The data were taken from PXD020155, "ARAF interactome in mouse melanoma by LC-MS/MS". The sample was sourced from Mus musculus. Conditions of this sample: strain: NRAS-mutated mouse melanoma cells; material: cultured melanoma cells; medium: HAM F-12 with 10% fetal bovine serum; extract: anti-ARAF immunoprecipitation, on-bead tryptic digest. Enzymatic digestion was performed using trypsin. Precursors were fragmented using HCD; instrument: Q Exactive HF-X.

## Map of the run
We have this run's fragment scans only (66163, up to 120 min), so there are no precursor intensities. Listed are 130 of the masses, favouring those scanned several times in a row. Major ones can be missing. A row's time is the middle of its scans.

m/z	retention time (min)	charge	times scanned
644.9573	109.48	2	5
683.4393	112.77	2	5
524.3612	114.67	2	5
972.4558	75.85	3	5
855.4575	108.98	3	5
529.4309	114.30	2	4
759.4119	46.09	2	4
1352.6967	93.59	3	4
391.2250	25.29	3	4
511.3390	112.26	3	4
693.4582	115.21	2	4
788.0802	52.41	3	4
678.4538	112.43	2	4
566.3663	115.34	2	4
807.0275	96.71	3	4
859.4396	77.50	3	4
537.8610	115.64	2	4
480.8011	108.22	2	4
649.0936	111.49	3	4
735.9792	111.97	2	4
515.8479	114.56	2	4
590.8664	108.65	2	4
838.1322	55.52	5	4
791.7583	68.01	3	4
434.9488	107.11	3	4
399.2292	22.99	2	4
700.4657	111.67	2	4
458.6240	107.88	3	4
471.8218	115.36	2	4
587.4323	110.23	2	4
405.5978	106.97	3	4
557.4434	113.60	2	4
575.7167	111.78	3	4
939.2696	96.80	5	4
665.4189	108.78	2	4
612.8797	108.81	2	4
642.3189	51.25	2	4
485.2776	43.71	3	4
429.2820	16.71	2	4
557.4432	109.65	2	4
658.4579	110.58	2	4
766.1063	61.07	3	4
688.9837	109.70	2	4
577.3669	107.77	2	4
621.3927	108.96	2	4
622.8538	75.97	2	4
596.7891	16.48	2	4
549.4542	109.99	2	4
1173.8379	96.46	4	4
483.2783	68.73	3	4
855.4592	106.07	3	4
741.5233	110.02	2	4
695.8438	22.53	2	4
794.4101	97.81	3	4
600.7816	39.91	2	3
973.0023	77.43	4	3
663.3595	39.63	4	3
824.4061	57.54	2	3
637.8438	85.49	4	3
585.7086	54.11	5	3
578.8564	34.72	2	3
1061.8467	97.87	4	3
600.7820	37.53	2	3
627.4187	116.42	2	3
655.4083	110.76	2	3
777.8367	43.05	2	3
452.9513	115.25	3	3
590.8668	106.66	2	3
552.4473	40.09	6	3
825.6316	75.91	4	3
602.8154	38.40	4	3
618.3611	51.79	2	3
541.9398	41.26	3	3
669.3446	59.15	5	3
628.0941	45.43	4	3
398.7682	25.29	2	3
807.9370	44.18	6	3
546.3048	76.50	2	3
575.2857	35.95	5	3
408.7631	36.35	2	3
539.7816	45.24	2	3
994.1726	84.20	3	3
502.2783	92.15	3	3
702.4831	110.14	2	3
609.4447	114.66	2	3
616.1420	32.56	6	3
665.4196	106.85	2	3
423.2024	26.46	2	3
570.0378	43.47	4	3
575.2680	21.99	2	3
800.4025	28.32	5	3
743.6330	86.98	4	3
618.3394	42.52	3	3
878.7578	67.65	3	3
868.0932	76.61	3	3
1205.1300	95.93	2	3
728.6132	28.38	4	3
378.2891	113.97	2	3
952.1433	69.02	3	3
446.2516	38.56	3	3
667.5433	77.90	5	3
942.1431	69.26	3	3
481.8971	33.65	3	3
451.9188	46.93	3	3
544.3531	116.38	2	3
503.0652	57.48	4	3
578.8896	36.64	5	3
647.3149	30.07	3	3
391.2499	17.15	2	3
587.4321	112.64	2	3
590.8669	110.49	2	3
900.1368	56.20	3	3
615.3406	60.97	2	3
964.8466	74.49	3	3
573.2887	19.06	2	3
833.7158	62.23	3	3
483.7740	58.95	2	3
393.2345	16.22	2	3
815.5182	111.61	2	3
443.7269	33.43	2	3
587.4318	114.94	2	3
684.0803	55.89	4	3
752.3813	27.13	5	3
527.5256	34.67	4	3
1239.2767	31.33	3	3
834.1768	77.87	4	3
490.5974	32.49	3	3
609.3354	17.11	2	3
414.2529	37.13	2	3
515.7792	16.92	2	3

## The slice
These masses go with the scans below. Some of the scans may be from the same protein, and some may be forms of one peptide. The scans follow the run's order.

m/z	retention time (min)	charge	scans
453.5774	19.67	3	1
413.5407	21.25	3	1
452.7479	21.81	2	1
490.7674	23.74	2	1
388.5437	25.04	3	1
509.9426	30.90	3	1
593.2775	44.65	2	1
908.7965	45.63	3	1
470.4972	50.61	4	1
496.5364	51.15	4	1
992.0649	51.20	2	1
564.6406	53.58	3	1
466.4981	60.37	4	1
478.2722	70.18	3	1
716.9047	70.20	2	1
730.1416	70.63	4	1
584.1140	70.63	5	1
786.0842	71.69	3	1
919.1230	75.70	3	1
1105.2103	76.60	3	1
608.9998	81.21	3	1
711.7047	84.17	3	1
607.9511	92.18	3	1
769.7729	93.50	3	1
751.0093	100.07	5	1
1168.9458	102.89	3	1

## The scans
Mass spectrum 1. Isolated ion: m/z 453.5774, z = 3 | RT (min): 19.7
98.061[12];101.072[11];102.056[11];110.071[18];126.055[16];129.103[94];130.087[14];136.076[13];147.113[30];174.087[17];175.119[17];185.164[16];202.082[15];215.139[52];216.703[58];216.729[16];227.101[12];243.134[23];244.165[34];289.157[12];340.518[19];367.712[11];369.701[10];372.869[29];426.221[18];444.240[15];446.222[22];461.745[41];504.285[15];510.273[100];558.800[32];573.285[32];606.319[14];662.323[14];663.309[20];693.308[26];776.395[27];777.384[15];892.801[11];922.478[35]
Matches: {"LEPPPSPHSNRK": "very strong, 99%"}
From: Arf-GAP with GTPase, ANK repeat and PH domain-containing protein 3 (Agap3, Q8VHH5)
Fragment assignments:
y(1) 147.113
y(4) 504.285
y(6)^2+ 369.701
y(8) 922.478
y(8)^2+ 461.745
y(9)^2+ 510.273
y(9)^3+ 340.518
y(10)^2+ 558.800
y(10)^3+ 372.869
b(2) 243.134
y(1)-18 129.103
y(1)-17 130.087
a(2) 215.139
imm. E 102.056
imm. H 110.071

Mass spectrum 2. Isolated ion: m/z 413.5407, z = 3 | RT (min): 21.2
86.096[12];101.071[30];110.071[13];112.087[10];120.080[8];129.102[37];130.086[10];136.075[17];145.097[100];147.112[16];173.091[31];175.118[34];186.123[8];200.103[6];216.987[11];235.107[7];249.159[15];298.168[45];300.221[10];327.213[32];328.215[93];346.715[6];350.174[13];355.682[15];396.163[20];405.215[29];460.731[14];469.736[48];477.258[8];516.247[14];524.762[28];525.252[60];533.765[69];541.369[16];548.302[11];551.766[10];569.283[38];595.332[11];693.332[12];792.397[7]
Matches: {"TAQEVDTYRR": "very strong, 99%"}
From: Probable ATP-dependent RNA helicase DDX5 (Ddx5, Q61656)
Fragment assignments:
y(1) 175.118
y(4) 595.332
y(4)^2+ 298.168
y(5)^2+ 355.682
y(6)^2+ 405.215
y(7)^2+ 469.736
y(8)^2+ 533.765
y(9)^2+ 569.283
b(2) 173.091
y(3)-17 477.258
y(5)-17 693.332
y(6)-17 792.397
y(7)-18^2+ 460.731
y(8)-18^2+ 524.762
y(8)-17^2+ 525.252
a(2) 145.097
AQ internal 200.103
imm. Q 101.071
imm. R-17 112.087
imm. Y 136.075

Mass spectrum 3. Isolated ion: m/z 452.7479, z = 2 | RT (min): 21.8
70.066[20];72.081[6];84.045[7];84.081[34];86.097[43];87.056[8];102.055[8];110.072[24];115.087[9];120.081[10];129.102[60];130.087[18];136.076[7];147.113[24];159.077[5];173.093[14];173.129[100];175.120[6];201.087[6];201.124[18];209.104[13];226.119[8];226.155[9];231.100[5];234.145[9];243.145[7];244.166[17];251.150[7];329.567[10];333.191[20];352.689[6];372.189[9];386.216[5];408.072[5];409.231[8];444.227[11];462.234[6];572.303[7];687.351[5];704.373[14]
Matches: {"SLNKEWK": "very strong, 98%"}
From: Arf-GAP with GTPase, ANK repeat and PH domain-containing protein 3 (Agap3, Q8VHH5) (or a close relative)
Fragment assignments:
y(1) 147.113
y(2) 333.191
y(3) 462.234
y(5) 704.373
y(5)^2+ 352.689
y(6)^2+ 409.231
b(2) 201.124
b(5) 572.303
y(1)-18 129.102
y(1)-17 130.087
y(5)-17 687.351
a(2) 173.129
NK internal 243.145
NKE internal 372.189
imm. E-18 84.045
imm. K-17 84.081
imm. L/I 86.097
imm. N 87.056
imm. E 102.055

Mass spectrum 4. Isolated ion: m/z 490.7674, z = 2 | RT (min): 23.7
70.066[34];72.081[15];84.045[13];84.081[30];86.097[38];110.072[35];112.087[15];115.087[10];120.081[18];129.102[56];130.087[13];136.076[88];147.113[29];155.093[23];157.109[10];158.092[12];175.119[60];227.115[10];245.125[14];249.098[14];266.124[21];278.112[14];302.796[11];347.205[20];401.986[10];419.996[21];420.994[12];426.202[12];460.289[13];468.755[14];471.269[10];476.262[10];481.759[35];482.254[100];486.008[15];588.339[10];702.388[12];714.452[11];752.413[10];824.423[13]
Matches: {"RSNLFTSR": "very weak, 35%", "RSNIFTSR": "very weak, 35%", "another sequence or form": "very weak, 30%"}
From: Arf-GAP with GTPase, ANK repeat and PH domain-containing protein 3 (Agap3, Q8VHH5) (or a close relative), if the peptide is right
Fragment assignments for the leading candidate:
y(1) 175.119
y(7) 824.423
b(4) 471.269
y(1)-18 157.109
y(1)-17 158.092
y(2)-17 245.125
b(2)-17 227.115
precursor-18^2+ 481.759
precursor-17^2+ 482.254
imm. L/I 86.097
imm. R-17 112.087
imm. F 120.081

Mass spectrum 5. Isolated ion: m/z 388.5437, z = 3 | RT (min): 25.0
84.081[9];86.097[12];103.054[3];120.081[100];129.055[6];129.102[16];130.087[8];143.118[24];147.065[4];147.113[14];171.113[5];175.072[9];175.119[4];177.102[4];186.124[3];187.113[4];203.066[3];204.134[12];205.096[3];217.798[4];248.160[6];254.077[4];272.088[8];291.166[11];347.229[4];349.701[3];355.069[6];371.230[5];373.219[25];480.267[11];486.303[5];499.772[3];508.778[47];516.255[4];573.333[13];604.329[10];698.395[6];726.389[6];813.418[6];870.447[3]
Matches: {"FGGSRTGPLSGK": "strong, 90%"}
From: Probable ATP-dependent RNA helicase DDX5 (Ddx5, Q61656)
Fragment assignments:
y(1) 147.113
y(2) 204.134
y(3) 291.166
y(10)^2+ 480.267
y(11)^2+ 508.778
b(2) 205.096
y(1)-18 129.102
y(1)-17 130.087
y(2)-18 186.124
y(11)-18^2+ 499.772
a(2) 177.102
imm. K-17 84.081
imm. L/I 86.097
imm. F 120.081

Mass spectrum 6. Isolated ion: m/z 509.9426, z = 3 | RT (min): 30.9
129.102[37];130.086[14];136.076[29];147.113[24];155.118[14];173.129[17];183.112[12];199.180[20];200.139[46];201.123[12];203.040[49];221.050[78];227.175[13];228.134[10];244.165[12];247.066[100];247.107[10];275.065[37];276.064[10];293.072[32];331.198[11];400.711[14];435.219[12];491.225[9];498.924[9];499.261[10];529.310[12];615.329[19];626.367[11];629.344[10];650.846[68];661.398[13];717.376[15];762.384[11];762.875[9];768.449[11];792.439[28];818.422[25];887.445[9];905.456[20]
Matches: {"NLASRVPGQEETVK": "strong, 90%"}
From: Ubiquitin carboxyl-terminal hydrolase 9X (Usp9x, P70398)
Fragment assignments:
y(1) 147.113
y(8) 887.445
y(11)^2+ 615.329
y(12)^2+ 650.846
b(2) 228.134
y(1)-18 129.102
y(1)-17 130.086
y(8)-18^2+ 435.219
a(2) 200.139
Further peaks fit a co-eluting peptide: LSTGSELSPK (2+), giving b(2) 201.123, y(2) 244.165, y(3) 331.198, y(7) 717.376, y(8) 818.422, y(9) 905.456

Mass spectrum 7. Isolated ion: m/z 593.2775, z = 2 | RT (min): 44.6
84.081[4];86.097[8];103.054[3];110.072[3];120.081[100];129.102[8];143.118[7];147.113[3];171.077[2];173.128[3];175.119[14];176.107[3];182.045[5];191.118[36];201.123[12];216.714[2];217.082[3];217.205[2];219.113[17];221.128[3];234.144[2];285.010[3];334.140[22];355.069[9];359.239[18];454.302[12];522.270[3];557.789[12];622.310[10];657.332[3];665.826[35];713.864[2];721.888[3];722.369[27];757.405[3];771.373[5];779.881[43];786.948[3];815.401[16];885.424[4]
Matches: {"SDPEAPAQQSR": "very weak, 25%", "EGFESISNSSK isolated at M+1": "very weak, 5%", "another sequence or form": "moderate, 70%"}
From: Serine protease 43 (Prss43, Q76HL1), if the peptide is right
Fragment assignments for the leading candidate:
y(1) 175.119
y(7) 757.405

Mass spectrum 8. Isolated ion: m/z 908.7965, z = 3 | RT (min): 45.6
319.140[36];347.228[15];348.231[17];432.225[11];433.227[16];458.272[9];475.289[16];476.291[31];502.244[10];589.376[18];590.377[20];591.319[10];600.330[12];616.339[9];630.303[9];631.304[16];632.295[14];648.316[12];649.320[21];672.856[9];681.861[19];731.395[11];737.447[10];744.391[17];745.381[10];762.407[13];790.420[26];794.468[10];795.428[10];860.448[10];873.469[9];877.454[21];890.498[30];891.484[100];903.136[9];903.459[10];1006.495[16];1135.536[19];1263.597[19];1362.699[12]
Matches: {"SALVHRYLTGTYVQEESPEGGRFK": "strong, 90%"}
From: Arf-GAP with GTPase, ANK repeat and PH domain-containing protein 3 (Agap3, Q8VHH5) (or a close relative)
Fragment assignments:
y(7) 790.420
y(8) 877.454
y(9) 1006.495
y(10) 1135.536
y(11) 1263.597
y(11)^2+ 632.295
b(11)^2+ 600.330
b(12)^2+ 681.861
b(13)^2+ 731.395
b(14)^2+ 795.428
b(11)-18^2+ 591.319
b(12)-18^2+ 672.856

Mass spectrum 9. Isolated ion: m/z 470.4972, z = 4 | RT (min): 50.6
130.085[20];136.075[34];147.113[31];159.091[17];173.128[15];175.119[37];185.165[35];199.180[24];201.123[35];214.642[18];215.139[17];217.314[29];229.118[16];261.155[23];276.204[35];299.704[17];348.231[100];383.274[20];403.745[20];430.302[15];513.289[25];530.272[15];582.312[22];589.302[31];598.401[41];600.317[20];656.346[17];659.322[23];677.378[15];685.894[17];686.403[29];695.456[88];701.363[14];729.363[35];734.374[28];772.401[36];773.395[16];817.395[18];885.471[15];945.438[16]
Matches: {"LIRLMEEIM[Oxidation]SEKENK": "moderate, 80%", "LIRLM[Oxidation]EEIMSEKENK": "very weak, 10%"}
From: Probable ATP-dependent RNA helicase DDX5 (Ddx5, Q61656)
Fragment assignments for the leading candidate:
y(1) 147.113
y(2) 261.155
y(6) 734.374
y(14)^3+ 589.302
b(3) 383.274
b(7) 885.471
y(1)-17 130.085
a(2) 199.180

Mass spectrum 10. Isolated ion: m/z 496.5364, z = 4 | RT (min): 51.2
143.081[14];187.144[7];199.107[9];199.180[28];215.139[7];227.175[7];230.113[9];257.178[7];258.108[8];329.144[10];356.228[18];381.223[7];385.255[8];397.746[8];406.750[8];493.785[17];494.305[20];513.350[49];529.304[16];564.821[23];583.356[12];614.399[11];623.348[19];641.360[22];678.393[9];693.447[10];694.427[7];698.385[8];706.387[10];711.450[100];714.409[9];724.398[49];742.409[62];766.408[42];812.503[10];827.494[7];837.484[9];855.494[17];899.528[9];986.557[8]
Matches: {"ELRIETIAASSTPTPIRK": "very strong, 99%"}
From: Arf-GAP with GTPase, ANK repeat and PH domain-containing protein 3 (Agap3, Q8VHH5)
Fragment assignments:
y(4) 513.350
y(4)^2+ 257.178
y(5) 614.399
y(6) 711.450
y(6)^2+ 356.228
y(7) 812.503
y(7)^2+ 406.750
y(8) 899.528
y(9) 986.557
y(9)^2+ 493.785
y(10)^2+ 529.304
y(11)^2+ 564.821
b(5) 641.360
b(6) 742.409
b(7) 855.494
y(6)-17 694.427
y(7)-18^2+ 397.746
b(3)-18 381.223
b(4)-18 494.305
b(5)-18 623.348
b(6)-18 724.398
b(7)-18 837.484
a(2) 215.139
a(6) 714.409
a(7) 827.494
AA internal 143.081
TP internal 199.107
AAS internal 230.113

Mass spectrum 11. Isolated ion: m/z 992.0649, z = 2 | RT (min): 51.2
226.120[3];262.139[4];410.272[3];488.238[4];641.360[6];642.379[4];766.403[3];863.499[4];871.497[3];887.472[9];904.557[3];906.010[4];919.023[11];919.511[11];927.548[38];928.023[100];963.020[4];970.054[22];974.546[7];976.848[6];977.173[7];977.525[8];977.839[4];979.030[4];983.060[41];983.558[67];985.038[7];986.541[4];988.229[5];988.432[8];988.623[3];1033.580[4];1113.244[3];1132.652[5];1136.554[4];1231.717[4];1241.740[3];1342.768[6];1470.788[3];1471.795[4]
Matches: {"ELRIETIAASSTPTPIRK": "strong, 90%"}
From: Arf-GAP with GTPase, ANK repeat and PH domain-containing protein 3 (Agap3, Q8VHH5)
Fragment assignments:
y(12) 1241.740
y(13) 1342.768
y(14) 1471.795
y(17)^2+ 927.548
b(5) 641.360
b(14) 1470.788
b(17)^2+ 919.023
precursor-18^2+ 983.060
precursor-17^2+ 983.558

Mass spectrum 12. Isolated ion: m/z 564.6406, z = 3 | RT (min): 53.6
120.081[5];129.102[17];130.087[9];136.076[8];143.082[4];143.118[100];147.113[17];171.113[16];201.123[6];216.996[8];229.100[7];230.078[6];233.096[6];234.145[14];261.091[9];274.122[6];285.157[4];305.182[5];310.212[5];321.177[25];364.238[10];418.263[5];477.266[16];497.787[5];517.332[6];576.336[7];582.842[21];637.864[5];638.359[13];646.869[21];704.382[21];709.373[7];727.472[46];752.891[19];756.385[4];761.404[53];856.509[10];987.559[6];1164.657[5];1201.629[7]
Matches: {"GINDQGLYRVVGVSSK": "very strong, 99%"}
From: Rho GTPase-activating protein 10 (Arhgap10, Q6Y5D8)
Fragment assignments:
y(1) 147.113
y(2) 234.145
y(3) 321.177
y(5) 477.266
y(6) 576.336
y(9)^2+ 497.787
y(11)^2+ 582.842
y(12)^2+ 646.869
y(13)^2+ 704.382
y(14)^2+ 761.404
b(2) 171.113
b(3) 285.157
y(1)-18 129.102
y(1)-17 130.087
y(12)-18^2+ 637.864
y(12)-17^2+ 638.359
y(14)-17^2+ 752.891
a(2) 143.118
ND internal 230.078
imm. Y 136.076
Further peaks fit a co-eluting peptide: AAMEPIVISAK (2+), giving b(2) 143.082, b(3) 274.122, y(3) 305.182, y(4) 418.263, y(5) 517.332, y(7) 727.472, y(8) 856.509, y(9) 987.559

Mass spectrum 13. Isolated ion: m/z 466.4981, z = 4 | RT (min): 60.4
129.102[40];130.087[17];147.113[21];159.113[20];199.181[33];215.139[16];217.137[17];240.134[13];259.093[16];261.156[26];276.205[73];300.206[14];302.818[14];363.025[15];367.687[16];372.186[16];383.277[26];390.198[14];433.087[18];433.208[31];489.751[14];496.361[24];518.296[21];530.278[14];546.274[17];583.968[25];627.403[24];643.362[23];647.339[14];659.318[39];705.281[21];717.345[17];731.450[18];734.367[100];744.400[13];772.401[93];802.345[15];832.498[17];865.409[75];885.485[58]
Matches: {"LIRLMEEIMSEKENK": "very strong, 99%"}
From: Probable ATP-dependent RNA helicase DDX5 (Ddx5, Q61656)
Fragment assignments:
y(1) 147.113
y(2) 261.156
y(3) 390.198
y(4) 518.296
y(5) 647.339
y(6) 734.367
y(6)^2+ 367.687
y(7) 865.409
y(7)^2+ 433.208
y(8)^2+ 489.751
y(13)^3+ 546.274
y(14)^3+ 583.968
b(3) 383.277
b(4) 496.361
b(5) 627.403
b(7) 885.485
y(1)-18 129.102
y(1)-17 130.087
y(3)-18 372.186
y(6)-17 717.345
a(2) 199.181
EE internal 259.093
RLME internal 530.278

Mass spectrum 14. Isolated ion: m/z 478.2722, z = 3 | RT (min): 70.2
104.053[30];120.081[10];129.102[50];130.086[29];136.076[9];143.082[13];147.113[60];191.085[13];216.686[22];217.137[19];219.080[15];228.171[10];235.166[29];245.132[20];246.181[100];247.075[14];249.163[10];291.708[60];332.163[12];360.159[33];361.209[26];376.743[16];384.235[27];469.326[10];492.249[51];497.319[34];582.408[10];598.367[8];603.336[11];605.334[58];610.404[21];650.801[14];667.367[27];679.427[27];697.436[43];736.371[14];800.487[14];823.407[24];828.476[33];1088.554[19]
Matches: {"VQRLLSMLMDVK": "very strong, 99%"}
From: Rho GTPase-activating protein 10 (Arhgap10, Q6Y5D8)
Fragment assignments:
y(1) 147.113
y(2) 246.181
y(3) 361.209
y(4) 492.249
y(5) 605.334
y(6) 736.371
y(7) 823.407
y(10)^2+ 603.336
y(11)^2+ 667.367
b(3) 384.235
b(4) 497.319
b(4)^2+ 249.163
b(5) 610.404
b(6) 697.436
b(7) 828.476
y(1)-18 129.102
y(1)-17 130.086
y(2)-18 228.171
b(6)-18 679.427
a(4) 469.326
a(5) 582.408
a(7) 800.487
SM-28 internal 191.085
ML-28 internal 217.137
SM internal 219.080
ML internal 245.132
MD internal 247.075
LSM internal 332.163
LMD internal 360.159
imm. M 104.053

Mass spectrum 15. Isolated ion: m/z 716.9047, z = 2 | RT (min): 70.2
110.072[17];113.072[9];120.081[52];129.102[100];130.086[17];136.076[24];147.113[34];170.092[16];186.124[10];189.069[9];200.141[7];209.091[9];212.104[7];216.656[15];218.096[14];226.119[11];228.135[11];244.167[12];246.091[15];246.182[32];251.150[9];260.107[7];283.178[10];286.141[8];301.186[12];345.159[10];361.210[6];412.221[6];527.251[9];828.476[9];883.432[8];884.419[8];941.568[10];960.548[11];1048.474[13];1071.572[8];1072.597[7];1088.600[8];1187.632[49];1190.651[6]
The same neutral mass as scan 14, in a different charge state and at about the same time. The peaks in common include that scan's b(7), y(1), y(2) and y(3).
Matches: {"VQRLLSMLMDVK": "very strong, 99%"}
From: Rho GTPase-activating protein 10 (Arhgap10, Q6Y5D8)
Fragment assignments:
y(1) 147.113
y(2) 246.182
y(3) 361.210
b(2) 228.135
b(7) 828.476
b(8) 941.568
b(9) 1072.597
b(10) 1187.632
y(1)-18 129.102
y(1)-17 130.086
a(2) 200.141

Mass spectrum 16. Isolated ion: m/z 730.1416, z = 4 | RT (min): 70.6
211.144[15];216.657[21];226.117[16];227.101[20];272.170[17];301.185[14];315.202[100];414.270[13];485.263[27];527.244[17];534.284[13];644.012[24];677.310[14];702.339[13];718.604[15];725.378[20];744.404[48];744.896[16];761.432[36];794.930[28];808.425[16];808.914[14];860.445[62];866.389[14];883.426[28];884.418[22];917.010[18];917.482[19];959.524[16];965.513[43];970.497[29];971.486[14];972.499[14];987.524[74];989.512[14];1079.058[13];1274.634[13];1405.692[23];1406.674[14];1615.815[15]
Matches: {"QYLRSLPEPLMTYELHRDFIVPAK isolated at M+1": "strong, 90%"}
From: Rho GTPase-activating protein 10 (Arhgap10, Q6Y5D8)
Fragment assignments:
y(3) 315.202
y(4) 414.270
y(12)^2+ 744.404
y(13)^2+ 794.930
y(14)^2+ 860.445
y(16)^2+ 965.513
y(16)^3+ 644.012
b(6) 761.432
b(8) 987.524
b(8)-17 970.497
b(8)-18^2+ 485.263
a(8) 959.524
LP internal 211.144
PE internal 227.101

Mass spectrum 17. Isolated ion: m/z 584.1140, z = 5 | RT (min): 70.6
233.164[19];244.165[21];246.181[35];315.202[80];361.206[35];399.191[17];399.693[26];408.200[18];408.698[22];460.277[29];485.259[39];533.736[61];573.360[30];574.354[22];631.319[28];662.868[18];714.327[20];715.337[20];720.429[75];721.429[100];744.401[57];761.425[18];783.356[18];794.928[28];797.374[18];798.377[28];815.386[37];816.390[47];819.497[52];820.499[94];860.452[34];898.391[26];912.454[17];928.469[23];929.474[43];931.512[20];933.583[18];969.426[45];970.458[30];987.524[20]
Matches: {"QYLRSLPEPLMTYELHRDFIVPAK": "strong, 90%"}
From: Rho GTPase-activating protein 10 (Arhgap10, Q6Y5D8)
Fragment assignments:
y(3) 315.202
y(11)^2+ 662.868
y(12)^2+ 744.401
y(13)^2+ 794.928
y(14)^2+ 860.452
b(6) 761.425
b(8) 987.524
b(5)-17 631.319
b(8)-18^2+ 485.259

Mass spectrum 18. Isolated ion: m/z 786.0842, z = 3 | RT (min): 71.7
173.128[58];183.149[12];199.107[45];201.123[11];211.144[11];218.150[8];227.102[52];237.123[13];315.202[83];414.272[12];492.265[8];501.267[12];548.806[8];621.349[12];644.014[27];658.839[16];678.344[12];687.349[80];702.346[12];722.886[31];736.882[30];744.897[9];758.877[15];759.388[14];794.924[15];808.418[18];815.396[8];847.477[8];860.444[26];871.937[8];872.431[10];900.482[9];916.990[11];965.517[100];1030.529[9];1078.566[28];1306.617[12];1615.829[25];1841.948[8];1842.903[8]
Against scan 17, this peptide measures about 560.30 Da lighter. Recurring here: scan 17's y(3), y(13)^2+ and y(14)^2+. Shifted by that mass: that scan's b(6) to 201.123 (b(2) here).
Matches: {"SLPEPLMTYELHRDFIVPAK": "strong, 90%"}
From: Rho GTPase-activating protein 10 (Arhgap10, Q6Y5D8)
Fragment assignments:
y(2) 218.150
y(3) 315.202
y(4) 414.272
y(13)^2+ 794.924
y(14)^2+ 860.444
y(15)^2+ 916.990
y(16)^2+ 965.517
y(18)^2+ 1078.566
b(2) 201.123
a(2) 173.128

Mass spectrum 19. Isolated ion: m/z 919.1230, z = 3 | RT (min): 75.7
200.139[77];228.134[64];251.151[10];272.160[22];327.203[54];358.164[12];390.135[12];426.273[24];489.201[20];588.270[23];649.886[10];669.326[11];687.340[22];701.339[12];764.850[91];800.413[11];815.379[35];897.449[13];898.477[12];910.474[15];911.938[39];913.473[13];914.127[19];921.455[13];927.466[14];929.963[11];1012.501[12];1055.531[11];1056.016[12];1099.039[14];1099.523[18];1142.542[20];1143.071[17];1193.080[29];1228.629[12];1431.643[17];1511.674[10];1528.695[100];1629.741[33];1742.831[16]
Matches: {"SALVTSSSSLPSFPSTLSWSRDESAR": "weak, 60%", "another sequence or form": "weak, 40%"}
From: GIT ArfGAP 2 (Git2, E9PVA6), if the peptide is right
Fragment assignments:
y(16)^2+ 911.938
y(19)^2+ 1055.531
y(20)^2+ 1099.039
y(21)^2+ 1142.542
y(22)^2+ 1193.080
b(3) 272.160

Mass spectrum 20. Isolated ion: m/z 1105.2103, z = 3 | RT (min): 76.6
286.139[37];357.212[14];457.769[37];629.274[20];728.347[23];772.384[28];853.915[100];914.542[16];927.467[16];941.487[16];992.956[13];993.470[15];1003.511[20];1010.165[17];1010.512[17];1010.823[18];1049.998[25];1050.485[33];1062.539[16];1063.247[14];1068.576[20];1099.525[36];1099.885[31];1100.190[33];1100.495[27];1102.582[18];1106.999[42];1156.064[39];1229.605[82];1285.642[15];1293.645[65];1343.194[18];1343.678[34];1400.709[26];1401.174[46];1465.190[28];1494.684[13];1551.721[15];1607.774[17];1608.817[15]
Matches: {"GLDVEDVKFVINYDYPNSSEDYIHRIGR": "strong, 90%"}
From: Probable ATP-dependent RNA helicase DDX5 (Ddx5, Q61656)
Fragment assignments:
y(7) 914.542
y(7)^2+ 457.769
y(13)^2+ 772.384
y(14)^2+ 853.915
y(16)^2+ 992.956
y(17)^2+ 1049.998
y(19)^2+ 1156.064
y(20)^2+ 1229.605
y(21)^2+ 1293.645
y(22)^2+ 1343.194
y(23)^2+ 1400.709
y(24)^2+ 1465.190
y(25)^3+ 1010.165
b(3) 286.139
b(6) 629.274
b(7) 728.347
b(9) 1003.511
b(10) 1102.582
b(14) 1607.774
precursor-17^3+ 1099.525

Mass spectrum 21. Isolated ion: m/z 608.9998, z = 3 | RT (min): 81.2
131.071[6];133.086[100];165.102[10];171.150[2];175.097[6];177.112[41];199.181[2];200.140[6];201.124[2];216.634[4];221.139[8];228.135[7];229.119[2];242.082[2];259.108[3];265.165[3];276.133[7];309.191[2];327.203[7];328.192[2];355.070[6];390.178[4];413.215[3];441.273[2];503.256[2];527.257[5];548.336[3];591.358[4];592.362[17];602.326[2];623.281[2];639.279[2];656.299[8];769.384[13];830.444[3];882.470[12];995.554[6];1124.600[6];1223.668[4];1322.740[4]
Matches: {"FQNIVVEILIENHEK": "very strong, 99%"}
From: Rho GTPase-activating protein 10 (Arhgap10, Q6Y5D8)
Fragment assignments:
y(3) 413.215
y(4) 527.257
y(5) 656.299
y(6) 769.384
y(7) 882.470
y(8) 995.554
y(9) 1124.600
y(10) 1223.668
y(11) 1322.740
b(2) 276.133
b(3) 390.178
b(4) 503.256
b(5) 602.326
b(7) 830.444
y(5)-17 639.279
b(2)-17 259.108
NIV internal 327.203
IVVE internal 441.273

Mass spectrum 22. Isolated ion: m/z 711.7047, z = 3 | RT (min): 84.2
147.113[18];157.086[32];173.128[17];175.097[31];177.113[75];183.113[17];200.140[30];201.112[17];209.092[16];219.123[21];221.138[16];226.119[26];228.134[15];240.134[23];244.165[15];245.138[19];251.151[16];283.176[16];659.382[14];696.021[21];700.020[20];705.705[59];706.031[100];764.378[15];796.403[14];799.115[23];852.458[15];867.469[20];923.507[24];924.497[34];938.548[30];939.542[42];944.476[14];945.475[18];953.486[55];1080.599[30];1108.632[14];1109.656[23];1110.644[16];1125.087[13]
Matches: {"QVSDLISVLREANQAINPK + a calcium ion in place of two protons (+37.947 Da) (site open)": "very weak, 25%", "another sequence or form": "moderate, 75%"}
From: Probable ATP-dependent RNA helicase DDX5 (Ddx5, Q61656), if the peptide is right
Fragment assignments:
y(1) 147.113
y(2) 244.165
y(15)^2+ 852.458
y(17)^2+ 953.486
b(2) 228.134
b(14)^2+ 796.403
b(17)^2+ 945.475
y(17)-18^2+ 944.476
a(2) 200.140
precursor-18^3+ 705.705
precursor-17^3+ 706.031

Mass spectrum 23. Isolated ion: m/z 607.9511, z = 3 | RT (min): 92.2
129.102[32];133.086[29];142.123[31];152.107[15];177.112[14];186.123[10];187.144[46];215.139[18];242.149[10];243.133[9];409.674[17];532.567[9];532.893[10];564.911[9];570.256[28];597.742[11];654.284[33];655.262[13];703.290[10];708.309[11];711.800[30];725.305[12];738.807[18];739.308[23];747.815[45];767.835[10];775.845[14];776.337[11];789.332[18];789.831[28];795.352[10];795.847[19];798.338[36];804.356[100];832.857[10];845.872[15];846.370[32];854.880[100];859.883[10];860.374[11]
Matches: {"LTGKDVNFEFPEFQL with a calcium ion in place of two protons (+37.947 Da); the site is not settled": "very weak, 35%", "another sequence or form": "moderate, 65%"}
From: Small ribosomal subunit protein eS7 (Rps7, P62082), if the peptide is right
Fragment assignments:
y(12)^2+ 775.845
y(13)^2+ 804.356
y(14)^2+ 854.880
y(14)^3+ 570.256
b(2) 215.139
b(12)^2+ 708.309
b(14)^2+ 845.872
y(2)-18 242.149
y(2)-17 243.133
y(13)-18^2+ 795.352
y(13)-17^2+ 795.847
y(14)-17^2+ 846.370
a(2) 187.144
GK internal 186.123

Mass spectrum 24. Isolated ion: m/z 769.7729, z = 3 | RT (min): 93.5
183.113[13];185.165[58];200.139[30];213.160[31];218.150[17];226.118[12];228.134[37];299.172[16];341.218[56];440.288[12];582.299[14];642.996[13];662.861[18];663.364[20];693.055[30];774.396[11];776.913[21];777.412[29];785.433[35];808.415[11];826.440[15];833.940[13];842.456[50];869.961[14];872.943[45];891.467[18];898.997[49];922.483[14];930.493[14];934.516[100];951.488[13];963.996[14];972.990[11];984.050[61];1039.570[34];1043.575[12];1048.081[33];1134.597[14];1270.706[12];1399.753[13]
Matches: {"IVQVALNGLENILRLGEQEAK": "very strong, 99%"}
From: Importin subunit alpha-5 (Kpna1, Q60960)
Fragment assignments:
y(2) 218.150
y(7) 774.396
y(8) 930.493
y(9) 1043.575
y(11) 1270.706
y(12) 1399.753
y(14)^2+ 785.433
y(15)^2+ 842.456
y(16)^2+ 898.997
y(17)^2+ 934.516
y(18)^2+ 984.050
y(19)^2+ 1048.081
b(2) 213.160
b(3) 341.218
b(4) 440.288
y(2)-18 200.139
y(14)-17^2+ 776.913
y(15)-17^2+ 833.940
y(19)-17^2+ 1039.570
a(2) 185.165
VQ internal 228.134
QVA internal 299.172
y(14)-17^2+ isotope 777.412

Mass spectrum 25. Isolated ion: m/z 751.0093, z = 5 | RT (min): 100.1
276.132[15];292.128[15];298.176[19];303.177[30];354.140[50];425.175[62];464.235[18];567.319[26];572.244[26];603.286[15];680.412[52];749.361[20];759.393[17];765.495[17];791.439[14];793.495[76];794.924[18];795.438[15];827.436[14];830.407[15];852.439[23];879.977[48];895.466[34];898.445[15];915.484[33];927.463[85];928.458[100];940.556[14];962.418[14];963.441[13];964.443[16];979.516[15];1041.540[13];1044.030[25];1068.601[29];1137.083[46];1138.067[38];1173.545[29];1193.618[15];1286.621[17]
Matches: {"IRAPEIIFQPSLIGEEQAGIAETLHFVLDRYPK": "strong, 90%"}
From: Actin-related protein 5 (Actr5, Q80US4)
Fragment assignments:
y(6) 791.439
y(12)^2+ 759.393
y(13)^2+ 794.924
y(15)^2+ 879.977
y(16)^2+ 915.484
y(17)^2+ 979.516
y(18)^2+ 1044.030
y(20)^2+ 1137.083
y(21)^2+ 1193.618
b(5) 567.319
b(6) 680.412
b(7) 793.495
b(8) 940.556
b(9) 1068.601
a(7) 765.495
PSL internal 298.176

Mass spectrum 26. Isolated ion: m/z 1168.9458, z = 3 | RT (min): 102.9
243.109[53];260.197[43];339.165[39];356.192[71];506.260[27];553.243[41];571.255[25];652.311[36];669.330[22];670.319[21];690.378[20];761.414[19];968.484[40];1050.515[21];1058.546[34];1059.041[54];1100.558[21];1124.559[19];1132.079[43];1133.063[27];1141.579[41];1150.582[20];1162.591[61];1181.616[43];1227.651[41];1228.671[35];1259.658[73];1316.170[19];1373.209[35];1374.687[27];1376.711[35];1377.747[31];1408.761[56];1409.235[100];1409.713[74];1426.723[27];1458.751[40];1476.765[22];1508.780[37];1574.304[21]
Matches: {"QNLMTVANLGVVFGPTLM[Oxidation]RPQEETVAAIMDLK isolated at M+2": "moderate, 75%", "QNLMTVANLGVVFGP[Oxidation]TLMRPQEETVAAIMDLK isolated at M+2": "very weak, 5%", "another sequence or form": "very weak, 20%"}
From: Rho GTPase-activating protein 10 (Arhgap10, Q6Y5D8)
Fragment assignments for the leading candidate:
y(2) 260.197
y(4) 506.260
y(6) 690.378
y(7) 761.414
y(19)^2+ 1058.546
y(20)^2+ 1132.079
y(21)^2+ 1181.616
y(23)^2+ 1259.658
y(25)^2+ 1373.209
y(26)^2+ 1408.761
y(28)^2+ 1508.780
y(29)^2+ 1574.304
b(2) 243.109
b(3) 356.192
y(23)-64^2+ 1227.651
b(3)-17 339.165
b(5)-17 571.255
b(6)-18 669.330
b(6)-17 670.319
b(9)-17 968.484
b(11)-17 1124.559
b(14)-18 1426.723
precursor-17^3+ 1162.591
y(19)^2+ isotope 1059.041

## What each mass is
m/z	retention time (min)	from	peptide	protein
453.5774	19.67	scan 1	LEPPPSPHSNRK	Agap3
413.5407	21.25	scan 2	TAQEVDTYRR	Ddx5
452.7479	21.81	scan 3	SLNKEWK	Agap3 (or a close relative)
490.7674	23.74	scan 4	RSNLFTSR (only a guess)	Agap3 (or a close relative), if the peptide is right
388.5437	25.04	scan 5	FGGSRTGPLSGK	Ddx5
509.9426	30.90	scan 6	NLASRVPGQEETVK	Usp9x
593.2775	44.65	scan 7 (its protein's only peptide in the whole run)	SDPEAPAQQSR (only a guess)	Prss43, if the peptide is right (rests on one peptide)
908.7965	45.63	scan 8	SALVHRYLTGTYVQEESPEGGRFK	Agap3 (or a close relative)
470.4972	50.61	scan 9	LIRLMEEIM[Oxidation]SEKENK (site uncertain)	Ddx5
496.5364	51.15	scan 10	ELRIETIAASSTPTPIRK	Agap3
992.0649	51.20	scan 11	ELRIETIAASSTPTPIRK	Agap3
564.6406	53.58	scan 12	GINDQGLYRVVGVSSK	Arhgap10
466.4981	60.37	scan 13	LIRLMEEIMSEKENK	Ddx5
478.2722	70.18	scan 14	VQRLLSMLMDVK	Arhgap10
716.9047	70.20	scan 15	VQRLLSMLMDVK	Arhgap10
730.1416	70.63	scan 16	QYLRSLPEPLMTYELHRDFIVPAK isolated at M+1	Arhgap10
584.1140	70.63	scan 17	QYLRSLPEPLMTYELHRDFIVPAK	Arhgap10
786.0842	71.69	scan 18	SLPEPLMTYELHRDFIVPAK	Arhgap10
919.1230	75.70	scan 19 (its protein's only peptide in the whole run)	SALVTSSSSLPSFPSTLSWSRDESAR (uncertain)	Git2, if the peptide is right (rests on one peptide)
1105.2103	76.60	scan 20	GLDVEDVKFVINYDYPNSSEDYIHRIGR	Ddx5
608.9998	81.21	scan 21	FQNIVVEILIENHEK	Arhgap10
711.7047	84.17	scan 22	QVSDLISVLREANQAINPK, carrying a calcium ion in place of two protons (+37.947 Da) at an undetermined site (only a guess)	Ddx5, if the peptide is right
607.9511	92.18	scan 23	LTGKDVNFEFPEFQL and a calcium ion in place of two protons (+37.947 Da), position not fixed by the fragments (only a guess)	Rps7, if the peptide is right
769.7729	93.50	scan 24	IVQVALNGLENILRLGEQEAK	Kpna1
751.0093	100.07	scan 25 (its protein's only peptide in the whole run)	IRAPEIIFQPSLIGEEQAGIAETLHFVLDRYPK	Actr5 (rests on one peptide)
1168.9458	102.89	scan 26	QNLMTVANLGVVFGPTLM[Oxidation]RPQEETVAAIMDLK isolated at M+2 (site uncertain)	Arhgap10

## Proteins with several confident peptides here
- Scans 1, 3, 8, 10 and 11: 4 peptides of Arf-GAP with GTPase, ANK repeat and PH domain-containing protein 3 (Agap3, Q8VHH5). These scans cover residues 140-163, 348-365, 416-422 and 568-579 of its 910 residues. 2 of the peptides could also come from a close relative. Scan 4 may belong here too.
- Scans 2, 5, 9, 13 and 20: 4 peptides of Probable ATP-dependent RNA helicase DDX5 (Ddx5, Q61656). These scans cover residues 21-32, 69-78, 329-343 and 404-431 of its 614 residues. Scan 22 may belong here too.
- Scans 12, 14, 15, 16, 17, 18, 21 and 26: 6 peptides of Rho GTPase-activating protein 10 (Arhgap10, Q6Y5D8). These scans cover residues 410-437, 461-484 and 526-572 of its 786 residues.